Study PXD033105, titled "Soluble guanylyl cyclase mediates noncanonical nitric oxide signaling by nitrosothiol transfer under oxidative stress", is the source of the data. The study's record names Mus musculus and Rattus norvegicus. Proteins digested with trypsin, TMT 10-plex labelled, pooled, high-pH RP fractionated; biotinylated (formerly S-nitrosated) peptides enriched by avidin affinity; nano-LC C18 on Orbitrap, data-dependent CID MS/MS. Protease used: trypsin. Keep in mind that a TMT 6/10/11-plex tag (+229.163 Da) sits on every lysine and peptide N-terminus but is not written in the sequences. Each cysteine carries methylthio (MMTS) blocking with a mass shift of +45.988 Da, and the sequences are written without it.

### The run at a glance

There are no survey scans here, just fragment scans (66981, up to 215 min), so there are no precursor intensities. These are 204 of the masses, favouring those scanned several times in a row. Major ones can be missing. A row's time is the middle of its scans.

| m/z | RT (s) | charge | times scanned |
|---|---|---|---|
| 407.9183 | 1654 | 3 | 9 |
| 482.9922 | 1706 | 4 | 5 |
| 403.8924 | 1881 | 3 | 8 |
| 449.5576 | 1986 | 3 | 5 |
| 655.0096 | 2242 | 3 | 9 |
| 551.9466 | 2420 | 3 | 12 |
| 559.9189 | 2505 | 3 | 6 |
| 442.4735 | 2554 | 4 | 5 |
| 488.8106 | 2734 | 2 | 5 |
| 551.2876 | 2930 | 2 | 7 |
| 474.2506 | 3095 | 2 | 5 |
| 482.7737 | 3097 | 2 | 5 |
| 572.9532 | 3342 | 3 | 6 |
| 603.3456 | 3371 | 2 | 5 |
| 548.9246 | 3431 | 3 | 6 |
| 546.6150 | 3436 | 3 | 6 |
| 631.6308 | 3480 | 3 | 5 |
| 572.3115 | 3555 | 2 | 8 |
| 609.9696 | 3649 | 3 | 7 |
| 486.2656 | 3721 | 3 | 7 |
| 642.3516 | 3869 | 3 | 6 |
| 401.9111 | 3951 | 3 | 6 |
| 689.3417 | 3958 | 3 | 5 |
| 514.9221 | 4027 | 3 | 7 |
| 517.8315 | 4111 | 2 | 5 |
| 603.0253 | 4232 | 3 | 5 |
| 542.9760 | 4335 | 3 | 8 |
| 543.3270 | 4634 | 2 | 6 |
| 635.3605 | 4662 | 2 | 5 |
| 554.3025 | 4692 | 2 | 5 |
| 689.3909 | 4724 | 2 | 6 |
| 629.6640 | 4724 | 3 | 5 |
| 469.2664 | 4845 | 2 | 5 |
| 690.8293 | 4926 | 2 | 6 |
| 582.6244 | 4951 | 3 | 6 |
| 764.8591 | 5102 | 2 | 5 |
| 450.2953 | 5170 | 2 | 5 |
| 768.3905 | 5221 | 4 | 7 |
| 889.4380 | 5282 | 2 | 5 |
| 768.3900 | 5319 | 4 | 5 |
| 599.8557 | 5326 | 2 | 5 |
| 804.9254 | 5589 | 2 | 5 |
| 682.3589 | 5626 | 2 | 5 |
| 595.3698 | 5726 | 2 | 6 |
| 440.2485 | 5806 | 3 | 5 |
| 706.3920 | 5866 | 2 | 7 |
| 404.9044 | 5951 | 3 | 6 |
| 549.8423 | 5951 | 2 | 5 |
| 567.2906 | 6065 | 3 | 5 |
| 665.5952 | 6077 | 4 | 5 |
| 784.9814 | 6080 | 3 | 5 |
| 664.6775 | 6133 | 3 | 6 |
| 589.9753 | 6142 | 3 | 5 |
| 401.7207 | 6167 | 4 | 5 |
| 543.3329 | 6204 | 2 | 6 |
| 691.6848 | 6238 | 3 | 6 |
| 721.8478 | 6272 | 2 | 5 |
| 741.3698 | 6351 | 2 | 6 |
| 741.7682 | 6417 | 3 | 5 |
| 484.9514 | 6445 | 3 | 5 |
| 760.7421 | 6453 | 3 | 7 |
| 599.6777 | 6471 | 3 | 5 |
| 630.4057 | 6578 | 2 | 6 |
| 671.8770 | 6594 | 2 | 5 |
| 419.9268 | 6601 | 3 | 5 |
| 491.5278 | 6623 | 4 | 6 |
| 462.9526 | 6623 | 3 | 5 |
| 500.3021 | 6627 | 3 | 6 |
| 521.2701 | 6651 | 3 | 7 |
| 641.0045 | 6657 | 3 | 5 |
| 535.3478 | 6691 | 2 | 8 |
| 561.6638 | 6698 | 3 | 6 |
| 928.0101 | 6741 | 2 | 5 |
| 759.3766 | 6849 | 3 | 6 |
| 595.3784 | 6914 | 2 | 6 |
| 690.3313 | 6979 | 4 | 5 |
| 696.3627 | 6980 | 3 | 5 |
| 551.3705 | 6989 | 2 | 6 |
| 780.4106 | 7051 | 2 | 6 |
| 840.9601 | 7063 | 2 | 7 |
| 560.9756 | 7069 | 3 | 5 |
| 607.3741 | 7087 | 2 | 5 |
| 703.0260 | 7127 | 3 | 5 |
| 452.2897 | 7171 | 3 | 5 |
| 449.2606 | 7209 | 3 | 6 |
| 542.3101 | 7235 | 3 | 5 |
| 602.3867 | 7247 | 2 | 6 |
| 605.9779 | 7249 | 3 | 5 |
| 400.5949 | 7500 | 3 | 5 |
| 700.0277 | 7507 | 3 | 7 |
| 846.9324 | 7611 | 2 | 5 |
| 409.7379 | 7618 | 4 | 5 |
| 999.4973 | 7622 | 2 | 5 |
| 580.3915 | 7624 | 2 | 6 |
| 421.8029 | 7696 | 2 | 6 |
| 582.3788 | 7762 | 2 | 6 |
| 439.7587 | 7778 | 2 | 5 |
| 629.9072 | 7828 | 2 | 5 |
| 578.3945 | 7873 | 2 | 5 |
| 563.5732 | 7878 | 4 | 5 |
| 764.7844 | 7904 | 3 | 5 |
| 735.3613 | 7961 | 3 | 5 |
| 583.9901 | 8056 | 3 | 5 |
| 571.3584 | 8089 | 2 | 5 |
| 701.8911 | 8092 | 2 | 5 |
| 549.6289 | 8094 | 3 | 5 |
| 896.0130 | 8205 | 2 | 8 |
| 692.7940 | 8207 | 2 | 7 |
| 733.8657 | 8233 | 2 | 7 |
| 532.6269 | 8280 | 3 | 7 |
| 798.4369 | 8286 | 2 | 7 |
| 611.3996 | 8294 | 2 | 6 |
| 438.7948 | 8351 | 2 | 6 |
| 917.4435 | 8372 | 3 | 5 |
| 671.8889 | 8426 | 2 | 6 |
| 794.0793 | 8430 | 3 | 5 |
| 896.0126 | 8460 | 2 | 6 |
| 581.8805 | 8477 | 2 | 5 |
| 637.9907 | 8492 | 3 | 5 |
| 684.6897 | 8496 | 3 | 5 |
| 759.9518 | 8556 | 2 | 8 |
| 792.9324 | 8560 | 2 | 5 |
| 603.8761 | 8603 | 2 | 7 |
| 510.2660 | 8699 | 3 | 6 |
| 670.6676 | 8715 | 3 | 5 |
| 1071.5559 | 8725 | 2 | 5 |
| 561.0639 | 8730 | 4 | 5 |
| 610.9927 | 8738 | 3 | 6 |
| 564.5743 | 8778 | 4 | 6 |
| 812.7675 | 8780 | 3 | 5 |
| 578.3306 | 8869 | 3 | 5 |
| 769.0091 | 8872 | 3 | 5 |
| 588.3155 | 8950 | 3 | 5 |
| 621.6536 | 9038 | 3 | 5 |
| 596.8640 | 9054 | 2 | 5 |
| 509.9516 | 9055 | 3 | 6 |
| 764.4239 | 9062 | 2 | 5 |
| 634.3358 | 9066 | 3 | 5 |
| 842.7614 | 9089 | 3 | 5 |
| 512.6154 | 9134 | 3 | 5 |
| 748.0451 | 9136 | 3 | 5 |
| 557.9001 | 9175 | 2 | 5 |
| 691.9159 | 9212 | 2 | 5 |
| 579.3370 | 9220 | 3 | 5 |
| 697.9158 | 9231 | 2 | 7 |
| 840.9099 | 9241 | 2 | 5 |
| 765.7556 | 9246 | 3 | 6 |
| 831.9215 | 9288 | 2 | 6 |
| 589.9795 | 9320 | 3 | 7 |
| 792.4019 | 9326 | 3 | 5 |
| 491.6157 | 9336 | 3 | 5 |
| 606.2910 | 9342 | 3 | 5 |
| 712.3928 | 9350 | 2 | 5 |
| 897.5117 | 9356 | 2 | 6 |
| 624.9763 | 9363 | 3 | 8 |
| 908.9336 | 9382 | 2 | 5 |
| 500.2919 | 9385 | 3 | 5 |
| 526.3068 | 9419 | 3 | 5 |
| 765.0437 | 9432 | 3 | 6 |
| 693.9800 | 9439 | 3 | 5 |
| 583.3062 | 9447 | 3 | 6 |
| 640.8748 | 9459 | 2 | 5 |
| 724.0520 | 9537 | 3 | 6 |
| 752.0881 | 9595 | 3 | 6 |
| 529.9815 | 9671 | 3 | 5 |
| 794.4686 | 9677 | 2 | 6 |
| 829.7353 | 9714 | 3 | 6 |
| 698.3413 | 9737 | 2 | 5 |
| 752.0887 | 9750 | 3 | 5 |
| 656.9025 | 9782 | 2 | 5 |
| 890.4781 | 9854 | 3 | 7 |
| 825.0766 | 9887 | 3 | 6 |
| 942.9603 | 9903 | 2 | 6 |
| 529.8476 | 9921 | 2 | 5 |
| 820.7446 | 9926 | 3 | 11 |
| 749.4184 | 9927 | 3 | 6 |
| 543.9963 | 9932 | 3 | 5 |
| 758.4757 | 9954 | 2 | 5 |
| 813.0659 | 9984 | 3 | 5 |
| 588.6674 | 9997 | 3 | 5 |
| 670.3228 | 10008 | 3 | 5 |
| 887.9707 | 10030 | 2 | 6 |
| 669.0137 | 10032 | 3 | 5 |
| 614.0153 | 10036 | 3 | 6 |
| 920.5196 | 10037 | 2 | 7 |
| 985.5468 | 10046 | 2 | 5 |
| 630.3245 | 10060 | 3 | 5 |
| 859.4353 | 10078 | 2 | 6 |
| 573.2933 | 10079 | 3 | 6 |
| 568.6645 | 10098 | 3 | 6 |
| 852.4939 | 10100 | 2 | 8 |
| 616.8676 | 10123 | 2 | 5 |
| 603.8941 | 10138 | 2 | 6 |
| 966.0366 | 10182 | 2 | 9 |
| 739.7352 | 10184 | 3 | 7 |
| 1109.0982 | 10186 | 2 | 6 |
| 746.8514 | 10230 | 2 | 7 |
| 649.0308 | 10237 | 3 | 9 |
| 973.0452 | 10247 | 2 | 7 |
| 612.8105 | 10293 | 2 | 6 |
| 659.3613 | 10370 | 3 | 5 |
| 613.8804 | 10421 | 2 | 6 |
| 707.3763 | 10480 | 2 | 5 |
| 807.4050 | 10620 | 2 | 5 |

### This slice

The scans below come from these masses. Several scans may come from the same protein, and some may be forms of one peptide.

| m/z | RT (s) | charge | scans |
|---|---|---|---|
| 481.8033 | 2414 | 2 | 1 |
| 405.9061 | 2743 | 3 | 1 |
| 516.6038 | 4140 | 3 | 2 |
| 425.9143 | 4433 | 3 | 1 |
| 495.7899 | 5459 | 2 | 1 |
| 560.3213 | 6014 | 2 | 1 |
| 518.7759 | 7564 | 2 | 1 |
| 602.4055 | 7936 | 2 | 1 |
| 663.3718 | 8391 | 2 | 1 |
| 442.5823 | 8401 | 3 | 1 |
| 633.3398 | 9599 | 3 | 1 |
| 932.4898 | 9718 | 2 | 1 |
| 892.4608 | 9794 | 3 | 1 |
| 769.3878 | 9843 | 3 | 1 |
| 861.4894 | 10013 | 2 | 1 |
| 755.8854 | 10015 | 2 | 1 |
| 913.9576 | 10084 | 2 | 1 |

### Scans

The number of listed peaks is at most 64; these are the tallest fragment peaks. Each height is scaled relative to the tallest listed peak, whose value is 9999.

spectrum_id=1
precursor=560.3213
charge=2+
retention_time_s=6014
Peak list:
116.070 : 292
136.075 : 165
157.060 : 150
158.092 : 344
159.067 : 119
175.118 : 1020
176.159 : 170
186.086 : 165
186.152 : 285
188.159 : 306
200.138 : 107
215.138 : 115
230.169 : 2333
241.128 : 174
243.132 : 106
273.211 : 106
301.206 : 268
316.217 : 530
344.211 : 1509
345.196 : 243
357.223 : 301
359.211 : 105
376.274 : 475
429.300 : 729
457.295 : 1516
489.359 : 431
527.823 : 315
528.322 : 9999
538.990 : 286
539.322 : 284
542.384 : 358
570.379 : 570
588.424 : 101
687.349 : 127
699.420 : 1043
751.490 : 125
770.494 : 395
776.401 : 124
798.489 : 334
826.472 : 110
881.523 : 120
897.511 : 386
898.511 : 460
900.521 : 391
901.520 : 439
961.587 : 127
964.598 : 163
Labelled peaks: 175.118 = y(1); 344.211 = b(1); 457.295 = b(2); 570.379 = b(3); 699.420 = b(4); 798.489 = b(5); 158.092 = y(1)-NH3; 357.223 = y(3)-CH4SO; 881.523 = b(6)-CH4SO; 316.217 = a(1); 429.300 = a(2); 542.384 = a(3); 770.494 = a(5); 528.322 = prec-CH4SO 2+; 230.169 = cleaved tag
Putative peptide: NLIEVM(ox)R, 99%
Protein: Sorting and assembly machinery component 50 homolog (Samm50, Q6AXV4, Rattus norvegicus)

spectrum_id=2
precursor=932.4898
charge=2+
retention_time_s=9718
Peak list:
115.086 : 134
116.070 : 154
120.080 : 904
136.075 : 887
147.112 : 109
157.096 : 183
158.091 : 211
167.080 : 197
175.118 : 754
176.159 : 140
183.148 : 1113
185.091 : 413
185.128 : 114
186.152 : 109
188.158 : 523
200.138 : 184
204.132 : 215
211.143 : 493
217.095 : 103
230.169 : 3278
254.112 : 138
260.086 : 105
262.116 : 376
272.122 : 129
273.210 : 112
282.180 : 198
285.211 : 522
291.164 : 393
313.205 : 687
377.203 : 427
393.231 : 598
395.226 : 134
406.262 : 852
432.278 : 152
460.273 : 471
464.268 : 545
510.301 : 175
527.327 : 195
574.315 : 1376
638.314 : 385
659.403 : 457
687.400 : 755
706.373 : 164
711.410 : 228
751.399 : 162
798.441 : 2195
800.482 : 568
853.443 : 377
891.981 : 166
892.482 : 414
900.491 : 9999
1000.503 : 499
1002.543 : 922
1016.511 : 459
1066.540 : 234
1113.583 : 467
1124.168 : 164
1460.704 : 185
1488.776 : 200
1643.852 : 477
Labelled peaks: 175.118 = y(1); 527.327 = y(5); 711.410 = y(7); 798.441 = y(8); 1000.503 = y(10); 1113.583 = y(11); 377.203 = b(1); 638.314 = b(3); 751.399 = b(4); 1066.540 = b(7); 158.091 = y(1)-NH3; 510.301 = y(5)-NH3; 460.273 = b(2)-CH4SO; 574.315 = b(3)-CH4SO; 687.400 = b(4)-CH4SO; 800.482 = b(5)-CH4SO; 1002.543 = b(7)-CH4SO; 900.491 = prec-CH4SO 2+; 120.080 = imm. F; 230.169 = cleaved tag
Putative peptide: M(ox)FNIISDSPSPIAAR, 99%
Protein: Ras GTPase-activating protein 1 (Rasa1, P50904, Rattus norvegicus)

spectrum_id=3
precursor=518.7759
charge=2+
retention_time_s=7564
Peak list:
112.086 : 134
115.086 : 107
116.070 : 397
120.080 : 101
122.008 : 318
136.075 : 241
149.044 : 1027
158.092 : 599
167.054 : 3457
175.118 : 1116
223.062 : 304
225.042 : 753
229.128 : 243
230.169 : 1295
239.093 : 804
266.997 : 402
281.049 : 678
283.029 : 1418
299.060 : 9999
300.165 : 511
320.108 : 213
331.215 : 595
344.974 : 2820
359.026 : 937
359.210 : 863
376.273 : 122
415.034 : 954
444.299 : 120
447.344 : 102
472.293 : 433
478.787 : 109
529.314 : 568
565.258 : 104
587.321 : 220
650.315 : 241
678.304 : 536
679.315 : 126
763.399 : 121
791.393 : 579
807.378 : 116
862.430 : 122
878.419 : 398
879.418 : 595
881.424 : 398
Labelled peaks: 175.118 = y(1); 565.258 = y(5); 359.210 = b(1); 472.293 = b(2); 529.314 = b(3); 678.304 = b(4); 791.393 = b(5); 862.430 = b(6); 158.092 = y(1)-NH3; 229.128 = y(2)-NH3; 331.215 = a(1); 444.299 = a(2); 650.315 = a(4); 763.399 = a(5); 112.086 = imm. R-NH3; 230.169 = cleaved tag
Putative peptide: ELGCLAR, 98%
Protein: Sorting and assembly machinery component 50 homolog (Samm50, Q6AXV4, Rattus norvegicus)

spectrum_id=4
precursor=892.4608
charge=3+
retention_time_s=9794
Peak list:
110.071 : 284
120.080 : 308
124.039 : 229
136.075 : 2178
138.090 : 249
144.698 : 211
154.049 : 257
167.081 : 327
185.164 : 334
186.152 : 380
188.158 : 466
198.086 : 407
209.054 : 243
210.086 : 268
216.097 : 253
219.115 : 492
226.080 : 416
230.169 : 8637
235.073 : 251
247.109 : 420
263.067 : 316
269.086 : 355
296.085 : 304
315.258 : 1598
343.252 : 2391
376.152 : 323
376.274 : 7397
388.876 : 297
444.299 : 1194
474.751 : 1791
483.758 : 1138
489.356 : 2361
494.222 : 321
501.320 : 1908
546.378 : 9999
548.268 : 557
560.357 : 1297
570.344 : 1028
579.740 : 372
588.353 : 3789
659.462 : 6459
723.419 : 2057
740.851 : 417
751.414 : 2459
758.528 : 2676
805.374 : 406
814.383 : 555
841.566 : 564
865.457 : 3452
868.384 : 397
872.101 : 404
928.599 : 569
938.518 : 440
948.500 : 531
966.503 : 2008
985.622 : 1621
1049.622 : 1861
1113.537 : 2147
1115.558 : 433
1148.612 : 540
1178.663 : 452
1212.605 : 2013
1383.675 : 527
Labelled peaks: 376.274 = y(1); 489.356 = y(2); 546.378 = y(3); 659.462 = y(4); 758.528 = y(5); 1049.622 = y(8); 1178.663 = y(9); 343.252 = b(1); 444.299 = b(2); 501.320 = b(3); 588.353 = b(4); 751.414 = b(5); 865.457 = b(6); 966.503 = b(7); 1113.537 = b(8); 1212.605 = b(9); 1383.675 = b(11); 841.566 = y(6)-CH4SO; 928.599 = y(7)-CH4SO; 985.622 = y(8)-CH4SO; 570.344 = b(4)-H2O; 948.500 = b(7)-H2O; 1148.612 = b(9)-CH4SO; 315.258 = a(1); 560.357 = a(4); 723.419 = a(5); 198.086 = internal NT-H2O; 216.097 = internal NT; 219.115 = internal M(ox)V-CO; 235.073 = internal SM(ox); 247.109 = internal M(ox)V; 136.075 = imm. Y; 230.169 = cleaved tag
Putative peptide: LTGSYNTM(ox)VGNNEGSM(ox)VLGLK, 99%
Protein: Sorting and assembly machinery component 50 homolog (Samm50, Q6AXV4, Rattus norvegicus)

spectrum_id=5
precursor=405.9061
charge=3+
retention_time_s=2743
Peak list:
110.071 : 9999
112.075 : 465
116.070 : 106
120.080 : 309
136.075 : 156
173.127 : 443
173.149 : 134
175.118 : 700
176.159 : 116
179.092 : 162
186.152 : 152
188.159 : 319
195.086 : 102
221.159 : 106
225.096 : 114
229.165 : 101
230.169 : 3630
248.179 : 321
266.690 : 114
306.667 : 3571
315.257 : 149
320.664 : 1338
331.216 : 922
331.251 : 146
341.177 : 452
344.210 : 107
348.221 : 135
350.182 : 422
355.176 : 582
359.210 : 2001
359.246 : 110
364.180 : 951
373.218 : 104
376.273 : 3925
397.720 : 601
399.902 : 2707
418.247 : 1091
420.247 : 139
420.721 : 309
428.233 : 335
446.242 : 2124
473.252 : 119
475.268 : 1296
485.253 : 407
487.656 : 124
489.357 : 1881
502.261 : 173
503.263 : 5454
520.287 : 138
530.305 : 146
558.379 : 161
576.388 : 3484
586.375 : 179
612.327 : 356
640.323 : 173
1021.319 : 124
Labelled peaks: 376.273 = y(1); 489.357 = y(2); 576.388 = y(3); 359.210 = b(1); 446.242 = b(2); 503.263 = b(3); 640.323 = b(4); 320.664 = b(4) 2+; 364.180 = b(5) 2+; 420.721 = b(6) 2+; 359.246 = y(1)-NH3; 558.379 = y(3)-H2O; 348.221 = y(4)-H2O 2+; 420.247 = y(6)-H2O 2+; 428.233 = b(2)-H2O; 485.253 = b(3)-H2O; 355.176 = b(5)-H2O 2+; 331.216 = a(1); 418.247 = a(2); 475.268 = a(3); 612.327 = a(4); 399.902 = prec-H2O 3+; 195.086 = internal GH; 225.096 = internal HS; 110.071 = imm. H; 230.169 = cleaved tag
Putative peptide: ESGHSLK, 99%
Protein: Sorting and assembly machinery component 50 homolog (Samm50, Q6AXV4, Rattus norvegicus)

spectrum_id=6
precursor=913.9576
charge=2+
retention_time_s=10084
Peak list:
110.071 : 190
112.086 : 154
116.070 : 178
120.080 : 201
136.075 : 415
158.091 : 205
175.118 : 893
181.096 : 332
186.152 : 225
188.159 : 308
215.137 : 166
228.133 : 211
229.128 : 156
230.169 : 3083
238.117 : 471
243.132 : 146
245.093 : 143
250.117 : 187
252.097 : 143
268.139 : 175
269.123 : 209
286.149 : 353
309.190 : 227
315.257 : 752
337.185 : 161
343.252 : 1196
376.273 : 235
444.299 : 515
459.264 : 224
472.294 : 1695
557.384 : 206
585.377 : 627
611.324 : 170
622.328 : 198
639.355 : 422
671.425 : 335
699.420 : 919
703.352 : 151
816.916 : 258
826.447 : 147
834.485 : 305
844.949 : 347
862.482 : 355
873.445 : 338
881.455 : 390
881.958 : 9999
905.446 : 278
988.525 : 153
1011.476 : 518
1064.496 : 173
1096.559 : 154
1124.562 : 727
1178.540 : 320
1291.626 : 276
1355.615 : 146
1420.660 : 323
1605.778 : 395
Labelled peaks: 175.118 = y(1); 459.264 = y(4); 703.352 = y(6); 1355.615 = y(11); 343.252 = b(1); 472.294 = b(2); 585.377 = b(3); 699.420 = b(4); 862.482 = b(5); 1011.476 = b(6); 1124.562 = b(7); 158.091 = y(1)-NH3; 286.149 = y(2)-NH3; 639.355 = y(6)-CH4SO; 1064.496 = y(9)-CH4SO; 1178.540 = y(10)-CH4SO; 1291.626 = y(11)-CH4SO; 1420.660 = y(12)-CH4SO; 315.257 = a(1); 444.299 = a(2); 557.384 = a(3); 671.425 = a(4); 834.485 = a(5); 881.958 = prec-CH4SO 2+; 905.446 = prec-NH3 2+; 112.086 = imm. R-NH3; 136.075 = imm. Y; 230.169 = cleaved tag
Putative peptide: LELNYCIPM(ox)GVQR, 99%
Protein: Sorting and assembly machinery component 50 homolog (Samm50, Q6AXV4, Rattus norvegicus)

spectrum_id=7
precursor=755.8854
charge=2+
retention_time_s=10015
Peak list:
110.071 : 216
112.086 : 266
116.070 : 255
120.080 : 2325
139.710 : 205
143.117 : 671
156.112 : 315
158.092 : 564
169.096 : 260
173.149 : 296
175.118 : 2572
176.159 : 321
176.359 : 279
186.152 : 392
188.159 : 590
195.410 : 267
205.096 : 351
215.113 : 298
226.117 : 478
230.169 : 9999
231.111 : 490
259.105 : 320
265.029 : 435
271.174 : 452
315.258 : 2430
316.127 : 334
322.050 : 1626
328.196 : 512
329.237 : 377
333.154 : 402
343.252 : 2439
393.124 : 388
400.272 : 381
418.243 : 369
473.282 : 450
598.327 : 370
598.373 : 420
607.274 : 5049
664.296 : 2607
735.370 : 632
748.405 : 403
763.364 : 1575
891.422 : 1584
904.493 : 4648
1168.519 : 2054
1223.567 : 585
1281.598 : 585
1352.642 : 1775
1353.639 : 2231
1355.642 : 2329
Labelled peaks: 175.118 = y(1); 473.282 = y(5); 748.405 = y(7); 904.493 = y(9); 1168.519 = y(11); 343.252 = b(1); 607.274 = b(3); 664.296 = b(4); 763.364 = b(5); 891.422 = b(6); 1223.567 = b(10); 158.092 = y(1)-NH3; 271.174 = y(2)-NH3; 328.196 = y(3)-NH3; 315.258 = a(1); 735.370 = a(5); 205.096 = internal FG; 265.029 = internal CD; 322.050 = internal CDG; 333.154 = internal QFG; 112.086 = imm. R-NH3; 120.080 = imm. F; 230.169 = cleaved tag
Putative peptide: ICDGVQFGAGIR, 99%
Protein: Sorting and assembly machinery component 50 homolog (Samm50, Q6AXV4, Rattus norvegicus)

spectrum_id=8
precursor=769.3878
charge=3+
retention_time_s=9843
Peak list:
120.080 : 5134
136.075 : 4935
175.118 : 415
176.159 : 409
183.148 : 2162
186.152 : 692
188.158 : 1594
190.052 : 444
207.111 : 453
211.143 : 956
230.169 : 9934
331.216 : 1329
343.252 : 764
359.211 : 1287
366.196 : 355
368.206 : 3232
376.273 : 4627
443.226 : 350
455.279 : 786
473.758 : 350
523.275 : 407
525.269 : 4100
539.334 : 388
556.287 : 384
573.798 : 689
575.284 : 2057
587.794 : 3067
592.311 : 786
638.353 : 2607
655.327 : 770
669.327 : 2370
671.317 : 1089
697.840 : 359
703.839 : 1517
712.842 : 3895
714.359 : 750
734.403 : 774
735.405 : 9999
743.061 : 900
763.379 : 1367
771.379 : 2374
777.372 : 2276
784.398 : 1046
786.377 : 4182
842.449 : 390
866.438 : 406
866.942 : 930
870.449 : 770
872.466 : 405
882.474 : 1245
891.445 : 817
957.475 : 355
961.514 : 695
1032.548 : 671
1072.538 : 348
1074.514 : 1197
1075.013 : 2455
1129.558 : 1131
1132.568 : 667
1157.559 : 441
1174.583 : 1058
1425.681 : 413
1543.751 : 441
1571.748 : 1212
Labelled peaks: 376.273 = y(1); 525.269 = y(2); 638.353 = y(3); 735.405 = y(4); 368.206 = y(4) 2+; 882.474 = y(5); 1132.568 = y(7); 866.438 = y(13) 2+; 359.211 = b(1); 575.284 = b(3); 366.196 = b(4) 2+; 523.275 = b(8) 2+; 1174.583 = b(9); 587.794 = b(9) 2+; 669.327 = b(10) 2+; 712.842 = b(11) 2+; 1571.748 = b(12); 786.377 = b(12) 2+; 891.445 = b(14) 2+; 714.359 = b(4)-NH3; 771.379 = b(5)-NH3; 870.449 = b(6)-NH3; 957.475 = b(7)-NH3; 1157.559 = b(9)-NH3; 703.839 = b(11)-H2O 2+; 777.372 = b(12)-H2O 2+; 331.216 = a(1); 1543.751 = a(12); 763.379 = prec-H2O 3+; 183.148 = internal PL-CO; 211.143 = internal PL; 120.080 = imm. F; 136.075 = imm. Y; 230.169 = cleaved tag
Putative peptide: ETDRGVSAEYSFPLCK, 99%
Protein: Sorting and assembly machinery component 50 homolog (Samm50, Q6AXV4, Rattus norvegicus)
Likely interfering peptide: NPDDITQEEYGEFYK (3+, m/z 769.38): 539.334 = y(2); 556.287 = b(3); 671.317 = b(4); 784.398 = b(5); 872.466 = y(5)

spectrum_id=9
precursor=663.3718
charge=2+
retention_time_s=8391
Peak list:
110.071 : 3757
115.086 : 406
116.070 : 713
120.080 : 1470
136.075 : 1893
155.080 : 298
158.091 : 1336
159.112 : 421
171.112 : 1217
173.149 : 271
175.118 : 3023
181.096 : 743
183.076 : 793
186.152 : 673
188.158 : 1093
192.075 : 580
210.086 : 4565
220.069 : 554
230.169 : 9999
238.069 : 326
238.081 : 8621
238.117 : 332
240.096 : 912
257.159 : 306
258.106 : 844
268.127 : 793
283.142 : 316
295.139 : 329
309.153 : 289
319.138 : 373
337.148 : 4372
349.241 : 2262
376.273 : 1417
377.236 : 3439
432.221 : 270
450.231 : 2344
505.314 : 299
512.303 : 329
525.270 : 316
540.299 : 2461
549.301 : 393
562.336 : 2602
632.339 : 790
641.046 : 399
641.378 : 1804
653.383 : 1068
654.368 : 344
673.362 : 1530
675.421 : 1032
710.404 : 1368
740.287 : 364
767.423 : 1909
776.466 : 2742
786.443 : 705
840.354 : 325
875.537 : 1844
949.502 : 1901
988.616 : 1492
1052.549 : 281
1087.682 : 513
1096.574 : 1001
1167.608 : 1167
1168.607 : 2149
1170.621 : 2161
Labelled peaks: 175.118 = y(1); 673.362 = y(7); 786.443 = y(8); 949.502 = y(9); 377.236 = b(1); 540.299 = b(2); 653.383 = b(3); 710.404 = b(4); 767.423 = b(5); 1052.549 = b(8); 158.091 = y(1)-NH3; 257.159 = y(2)-NH3; 349.241 = a(1); 512.303 = a(2); 654.368 = prec-H2O 2+; 120.080 = imm. F; 136.075 = imm. Y; 230.169 = cleaved tag
Putative peptide: FYLGGPTSVR, 99%
Protein: Sorting and assembly machinery component 50 homolog (Samm50, Q6AXV4, Rattus norvegicus)

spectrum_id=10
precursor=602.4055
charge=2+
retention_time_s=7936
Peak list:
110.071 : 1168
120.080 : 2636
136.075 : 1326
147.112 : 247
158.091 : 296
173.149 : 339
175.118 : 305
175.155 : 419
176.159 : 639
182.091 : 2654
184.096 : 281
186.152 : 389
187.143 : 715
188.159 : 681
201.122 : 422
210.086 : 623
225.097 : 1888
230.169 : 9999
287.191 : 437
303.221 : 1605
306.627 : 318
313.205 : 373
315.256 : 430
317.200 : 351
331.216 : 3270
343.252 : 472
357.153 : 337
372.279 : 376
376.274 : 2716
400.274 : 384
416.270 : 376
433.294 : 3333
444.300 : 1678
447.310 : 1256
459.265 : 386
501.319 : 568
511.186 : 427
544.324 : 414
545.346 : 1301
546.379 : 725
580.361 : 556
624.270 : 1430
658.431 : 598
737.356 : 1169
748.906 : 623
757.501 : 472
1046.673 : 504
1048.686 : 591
Labelled peaks: 376.274 = y(1); 447.310 = y(2); 546.379 = y(3); 331.216 = b(1); 444.300 = b(2); 545.346 = b(3); 658.431 = b(4); 757.501 = b(5); 303.221 = a(1); 230.169 = cleaved tag
Putative peptide: TLTLVAK, 85%
Protein: Ras GTPase-activating protein 1 (Rasa1, P50904, Rattus norvegicus)

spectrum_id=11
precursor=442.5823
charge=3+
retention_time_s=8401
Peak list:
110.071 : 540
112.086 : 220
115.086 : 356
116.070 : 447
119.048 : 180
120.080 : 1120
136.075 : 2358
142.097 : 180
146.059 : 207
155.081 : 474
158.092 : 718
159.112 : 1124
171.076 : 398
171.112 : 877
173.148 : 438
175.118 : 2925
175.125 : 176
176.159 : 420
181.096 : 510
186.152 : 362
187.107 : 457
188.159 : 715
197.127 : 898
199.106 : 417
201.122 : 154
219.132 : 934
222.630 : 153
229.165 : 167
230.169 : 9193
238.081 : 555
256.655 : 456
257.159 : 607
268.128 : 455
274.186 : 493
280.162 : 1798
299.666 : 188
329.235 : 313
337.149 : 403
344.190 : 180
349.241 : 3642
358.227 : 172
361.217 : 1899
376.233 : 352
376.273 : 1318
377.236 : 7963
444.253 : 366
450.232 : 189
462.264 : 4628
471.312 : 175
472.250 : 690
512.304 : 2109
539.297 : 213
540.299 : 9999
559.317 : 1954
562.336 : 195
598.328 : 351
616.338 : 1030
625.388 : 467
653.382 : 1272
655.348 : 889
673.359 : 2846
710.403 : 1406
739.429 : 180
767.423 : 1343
The same neutral mass as scan 9, at another charge and at about the same time. Recurring here: scan 9's b(1), b(2), b(3), b(4), b(5), y(1) and y(7).
Labelled peaks: 175.118 = y(1); 274.186 = y(2); 361.217 = y(3); 462.264 = y(4); 559.317 = y(5); 280.162 = y(5) 2+; 616.338 = y(6); 673.359 = y(7); 377.236 = b(1); 540.299 = b(2); 653.382 = b(3); 710.403 = b(4); 767.423 = b(5); 158.092 = y(1)-NH3; 257.159 = y(2)-NH3; 344.190 = y(3)-NH3; 444.253 = y(4)-H2O; 222.630 = y(4)-H2O 2+; 598.328 = y(6)-H2O; 299.666 = y(6)-H2O 2+; 655.348 = y(7)-H2O; 349.241 = a(1); 512.304 = a(2); 625.388 = a(3); 739.429 = a(5); 155.081 = internal GP; 159.112 = internal SV-CO; 171.112 = internal LG; 181.096 = internal PT-H2O; 187.107 = internal SV; 199.106 = internal PT; 112.086 = imm. R-NH3; 120.080 = imm. F; 136.075 = imm. Y; 230.169 = cleaved tag
Putative peptide: FYLGGPTSVR, 99%
Protein: Sorting and assembly machinery component 50 homolog (Samm50, Q6AXV4, Rattus norvegicus)

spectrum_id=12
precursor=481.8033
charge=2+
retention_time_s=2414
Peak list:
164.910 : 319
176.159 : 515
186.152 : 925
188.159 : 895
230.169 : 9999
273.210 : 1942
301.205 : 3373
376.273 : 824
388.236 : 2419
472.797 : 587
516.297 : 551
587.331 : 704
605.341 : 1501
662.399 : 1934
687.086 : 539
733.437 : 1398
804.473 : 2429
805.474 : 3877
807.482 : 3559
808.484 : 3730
Labelled peaks: no ion series assigned
Putative peptide: unidentified

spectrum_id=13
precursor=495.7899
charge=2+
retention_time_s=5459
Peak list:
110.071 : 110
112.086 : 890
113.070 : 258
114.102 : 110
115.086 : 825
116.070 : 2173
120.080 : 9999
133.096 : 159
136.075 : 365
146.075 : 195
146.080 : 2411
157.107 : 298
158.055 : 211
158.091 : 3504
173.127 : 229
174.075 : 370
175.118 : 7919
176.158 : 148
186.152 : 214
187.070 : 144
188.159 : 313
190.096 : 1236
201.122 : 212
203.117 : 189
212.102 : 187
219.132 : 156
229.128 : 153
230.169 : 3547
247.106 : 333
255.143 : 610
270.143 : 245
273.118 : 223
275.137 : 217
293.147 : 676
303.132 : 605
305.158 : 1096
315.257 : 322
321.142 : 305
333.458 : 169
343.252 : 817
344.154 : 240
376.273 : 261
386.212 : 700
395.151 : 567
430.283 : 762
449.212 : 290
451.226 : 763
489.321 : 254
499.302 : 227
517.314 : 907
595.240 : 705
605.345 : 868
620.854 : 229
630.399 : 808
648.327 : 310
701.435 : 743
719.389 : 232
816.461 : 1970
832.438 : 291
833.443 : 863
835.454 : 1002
Labelled peaks: 175.118 = y(1); 648.327 = y(6); 343.252 = b(1); 430.283 = b(2); 517.314 = b(3); 630.399 = b(4); 701.435 = b(5); 816.461 = b(6); 157.107 = y(1)-H2O; 158.091 = y(1)-NH3; 273.118 = y(2)-NH3; 344.154 = y(3)-NH3; 499.302 = b(3)-H2O; 315.257 = a(1); 489.321 = a(3); 112.086 = imm. R-NH3; 230.169 = cleaved tag
Putative peptide: LSSIADR, 80%
Protein: Sorting and assembly machinery component 50 homolog (Samm50, Q6AXV4, Rattus norvegicus), if the peptide is right

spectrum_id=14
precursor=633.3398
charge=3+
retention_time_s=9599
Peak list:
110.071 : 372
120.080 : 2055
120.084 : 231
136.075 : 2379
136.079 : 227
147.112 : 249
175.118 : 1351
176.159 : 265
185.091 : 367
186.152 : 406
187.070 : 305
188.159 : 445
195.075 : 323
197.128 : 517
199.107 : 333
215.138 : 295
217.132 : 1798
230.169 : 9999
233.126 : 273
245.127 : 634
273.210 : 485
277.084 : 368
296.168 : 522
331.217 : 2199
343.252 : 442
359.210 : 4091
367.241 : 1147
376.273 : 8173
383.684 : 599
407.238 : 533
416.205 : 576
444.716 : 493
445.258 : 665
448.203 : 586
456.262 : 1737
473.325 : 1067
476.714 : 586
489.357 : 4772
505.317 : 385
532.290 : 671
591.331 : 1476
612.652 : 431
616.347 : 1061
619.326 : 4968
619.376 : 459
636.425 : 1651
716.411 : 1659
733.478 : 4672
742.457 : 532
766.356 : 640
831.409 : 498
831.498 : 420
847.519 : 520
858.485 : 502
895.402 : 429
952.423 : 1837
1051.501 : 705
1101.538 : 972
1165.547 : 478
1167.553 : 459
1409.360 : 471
Labelled peaks: 376.273 = y(1); 489.357 = y(2); 636.425 = y(3); 733.478 = y(4); 367.241 = y(4) 2+; 847.519 = y(5); 359.210 = b(1); 456.262 = b(2); 619.326 = b(3); 766.356 = b(4); 895.402 = b(5); 952.423 = b(6); 831.409 = b(5)-CH4SO; 1101.538 = b(8)-CH4SO; 331.217 = a(1); 591.331 = a(3); 187.070 = internal EG; 217.132 = internal PF-CO; 245.127 = internal PF; 277.084 = internal M(ox)E; 120.080 = imm. F; 136.075 = imm. Y; 230.169 = cleaved tag
Putative peptide: EPYM(ox)EGVNPFIK, 99%
Protein: Ras GTPase-activating protein 1 (Rasa1, P50904, Rattus norvegicus)

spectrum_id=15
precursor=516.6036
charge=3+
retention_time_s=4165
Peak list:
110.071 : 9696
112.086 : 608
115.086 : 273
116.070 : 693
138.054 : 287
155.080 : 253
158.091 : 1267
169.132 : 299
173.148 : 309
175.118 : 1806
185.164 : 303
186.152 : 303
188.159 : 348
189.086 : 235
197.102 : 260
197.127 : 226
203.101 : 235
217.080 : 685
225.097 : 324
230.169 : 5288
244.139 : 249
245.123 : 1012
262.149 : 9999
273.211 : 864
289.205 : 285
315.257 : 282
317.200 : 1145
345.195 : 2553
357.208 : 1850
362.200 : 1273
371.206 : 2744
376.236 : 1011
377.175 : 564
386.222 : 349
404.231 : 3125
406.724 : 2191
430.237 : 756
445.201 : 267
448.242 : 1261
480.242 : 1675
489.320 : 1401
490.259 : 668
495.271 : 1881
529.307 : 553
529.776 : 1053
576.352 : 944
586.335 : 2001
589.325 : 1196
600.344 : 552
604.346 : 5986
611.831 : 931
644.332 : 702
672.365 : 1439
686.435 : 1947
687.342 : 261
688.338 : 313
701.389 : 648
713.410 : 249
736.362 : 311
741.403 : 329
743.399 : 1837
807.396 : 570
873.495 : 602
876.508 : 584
Labelled peaks: 175.118 = y(1); 262.149 = y(2); 377.175 = y(3); 490.259 = y(4); 589.325 = y(5); 736.362 = y(6); 807.396 = y(7); 317.200 = b(1); 404.231 = b(2); 604.346 = b(4); 741.403 = b(5); 371.206 = b(5) 2+; 406.724 = b(6) 2+; 480.242 = b(7) 2+; 529.776 = b(8) 2+; 687.342 = b(11) 2+; 158.091 = y(1)-NH3; 244.139 = y(2)-H2O; 245.123 = y(2)-NH3; 672.365 = y(6)-CH4SO; 743.399 = y(7)-CH4SO; 386.222 = b(2)-H2O; 586.335 = b(4)-H2O; 362.200 = b(5)-H2O 2+; 289.205 = a(1); 376.236 = a(2); 489.320 = a(3); 576.352 = a(4); 713.410 = a(5); 495.271 = prec-CH4SO 3+; 197.102 = internal SH-CO; 225.097 = internal SH; 110.071 = imm. H; 112.086 = imm. R-NH3; 230.169 = cleaved tag
Putative peptide: SSLSHAM(ox)VIDSR, 99%
Protein: Sorting and assembly machinery component 50 homolog (Samm50, Q6AXV4, Rattus norvegicus)

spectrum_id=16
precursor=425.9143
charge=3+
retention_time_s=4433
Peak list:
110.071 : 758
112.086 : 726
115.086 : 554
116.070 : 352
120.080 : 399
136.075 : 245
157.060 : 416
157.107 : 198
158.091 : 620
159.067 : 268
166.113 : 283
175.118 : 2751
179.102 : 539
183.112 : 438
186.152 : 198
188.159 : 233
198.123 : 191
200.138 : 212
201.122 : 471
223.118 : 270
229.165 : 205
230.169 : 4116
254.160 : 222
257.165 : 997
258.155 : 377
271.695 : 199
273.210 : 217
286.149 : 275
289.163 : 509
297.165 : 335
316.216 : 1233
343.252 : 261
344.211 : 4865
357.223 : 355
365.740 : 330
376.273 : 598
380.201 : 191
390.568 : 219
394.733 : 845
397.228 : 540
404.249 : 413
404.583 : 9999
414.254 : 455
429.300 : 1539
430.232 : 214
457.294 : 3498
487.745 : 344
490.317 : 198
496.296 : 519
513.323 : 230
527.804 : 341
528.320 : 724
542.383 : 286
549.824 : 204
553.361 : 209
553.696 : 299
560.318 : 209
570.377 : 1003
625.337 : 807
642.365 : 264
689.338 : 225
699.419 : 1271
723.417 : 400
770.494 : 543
Relative to scan 1, this peptide measures about 156.09 Da heavier. Shared peaks include that scan's b(1), b(2), b(3), b(4) and y(1).
Labelled peaks: 175.118 = y(1); 166.113 = y(2) 2+; 289.163 = y(4) 2+; 344.211 = b(1); 457.294 = b(2); 570.377 = b(3); 699.419 = b(4); 157.107 = y(1)-H2O; 158.091 = y(1)-NH3; 414.254 = y(3)-CH4SO; 513.323 = y(4)-CH4SO; 257.165 = y(4)-CH4SO 2+; 642.365 = y(5)-CH4SO; 689.338 = y(5)-NH3; 316.216 = a(1); 429.300 = a(2); 542.383 = a(3); 404.583 = prec-CH4SO 3+; 112.086 = imm. R-NH3; 230.169 = cleaved tag
Putative peptide: NLIEVM(ox)RR, 98%
Protein: Sorting and assembly machinery component 50 homolog (Samm50, Q6AXV4, Rattus norvegicus)

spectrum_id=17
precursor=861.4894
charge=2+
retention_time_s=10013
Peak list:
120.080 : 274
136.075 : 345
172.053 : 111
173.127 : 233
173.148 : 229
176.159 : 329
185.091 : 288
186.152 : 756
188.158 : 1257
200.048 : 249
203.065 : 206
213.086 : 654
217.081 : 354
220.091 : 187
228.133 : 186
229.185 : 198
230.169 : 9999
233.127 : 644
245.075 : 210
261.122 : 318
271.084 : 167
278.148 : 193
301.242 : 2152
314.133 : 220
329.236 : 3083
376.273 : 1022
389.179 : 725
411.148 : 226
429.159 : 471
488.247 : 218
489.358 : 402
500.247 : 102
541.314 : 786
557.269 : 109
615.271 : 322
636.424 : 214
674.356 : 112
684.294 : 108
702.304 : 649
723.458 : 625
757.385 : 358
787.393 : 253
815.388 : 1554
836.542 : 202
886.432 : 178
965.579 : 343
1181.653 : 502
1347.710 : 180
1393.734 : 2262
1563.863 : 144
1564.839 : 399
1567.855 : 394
Labelled peaks: 376.273 = y(1); 489.358 = y(2); 636.424 = y(3); 723.458 = y(4); 836.542 = y(5); 965.579 = y(6); 1181.653 = y(8); 1393.734 = y(10); 329.236 = b(1); 541.314 = b(3); 757.385 = b(5); 886.432 = b(6); 301.242 = a(1); 314.133 = internal PDT; 429.159 = internal PDTD; 120.080 = imm. F; 230.169 = cleaved tag
Putative peptide: VPDTDEISFLK, 99%
Protein: Ras GTPase-activating protein 1 (Rasa1, P50904, Rattus norvegicus)

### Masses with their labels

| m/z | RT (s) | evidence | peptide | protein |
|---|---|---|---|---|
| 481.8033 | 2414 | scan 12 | unlabelled | - |
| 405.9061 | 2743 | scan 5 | ESGHSLK | Samm50 |
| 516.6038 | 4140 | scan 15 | SSLSHAM(ox)VIDSR | Samm50 |
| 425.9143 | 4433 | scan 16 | NLIEVM(ox)RR | Samm50 |
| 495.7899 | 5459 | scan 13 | LSSIADR (uncertain) | Samm50, if the peptide is right |
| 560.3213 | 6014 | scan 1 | NLIEVM(ox)R | Samm50 |
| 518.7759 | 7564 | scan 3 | ELGCLAR | Samm50 |
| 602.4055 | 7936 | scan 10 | TLTLVAK | Rasa1 |
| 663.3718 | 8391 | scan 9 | FYLGGPTSVR | Samm50 |
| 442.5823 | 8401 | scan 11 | FYLGGPTSVR | Samm50 |
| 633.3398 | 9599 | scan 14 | EPYM(ox)EGVNPFIK | Rasa1 |
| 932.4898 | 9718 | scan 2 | M(ox)FNIISDSPSPIAAR | Rasa1 |
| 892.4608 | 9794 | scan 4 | LTGSYNTM(ox)VGNNEGSM(ox)VLGLK | Samm50 |
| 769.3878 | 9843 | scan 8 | ETDRGVSAEYSFPLCK | Samm50 |
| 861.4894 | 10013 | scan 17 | VPDTDEISFLK | Rasa1 |
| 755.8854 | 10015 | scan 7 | ICDGVQFGAGIR | Samm50 |
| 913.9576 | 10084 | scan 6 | LELNYCIPM(ox)GVQR | Samm50 |

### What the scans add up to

- Scans 1, 3, 4, 5, 6, 7, 8, 9, 11, 15 and 16: 10 peptides of Sorting and assembly machinery component 50 homolog (Samm50, Q6AXV4, Rattus norvegicus). These scans cover residues 75-82, 128-148, 206-221, 234-240, 249-267, 337-346, 440-452 and 456-467 of its 469 residues. Scan 13 may belong here too.
- Scans 2, 10, 14 and 17: 4 peptides of Ras GTPase-activating protein 1 (Rasa1, P50904, Rattus norvegicus). These scans cover residues 284-294, 905-926 and 941-952 of its 1038 residues.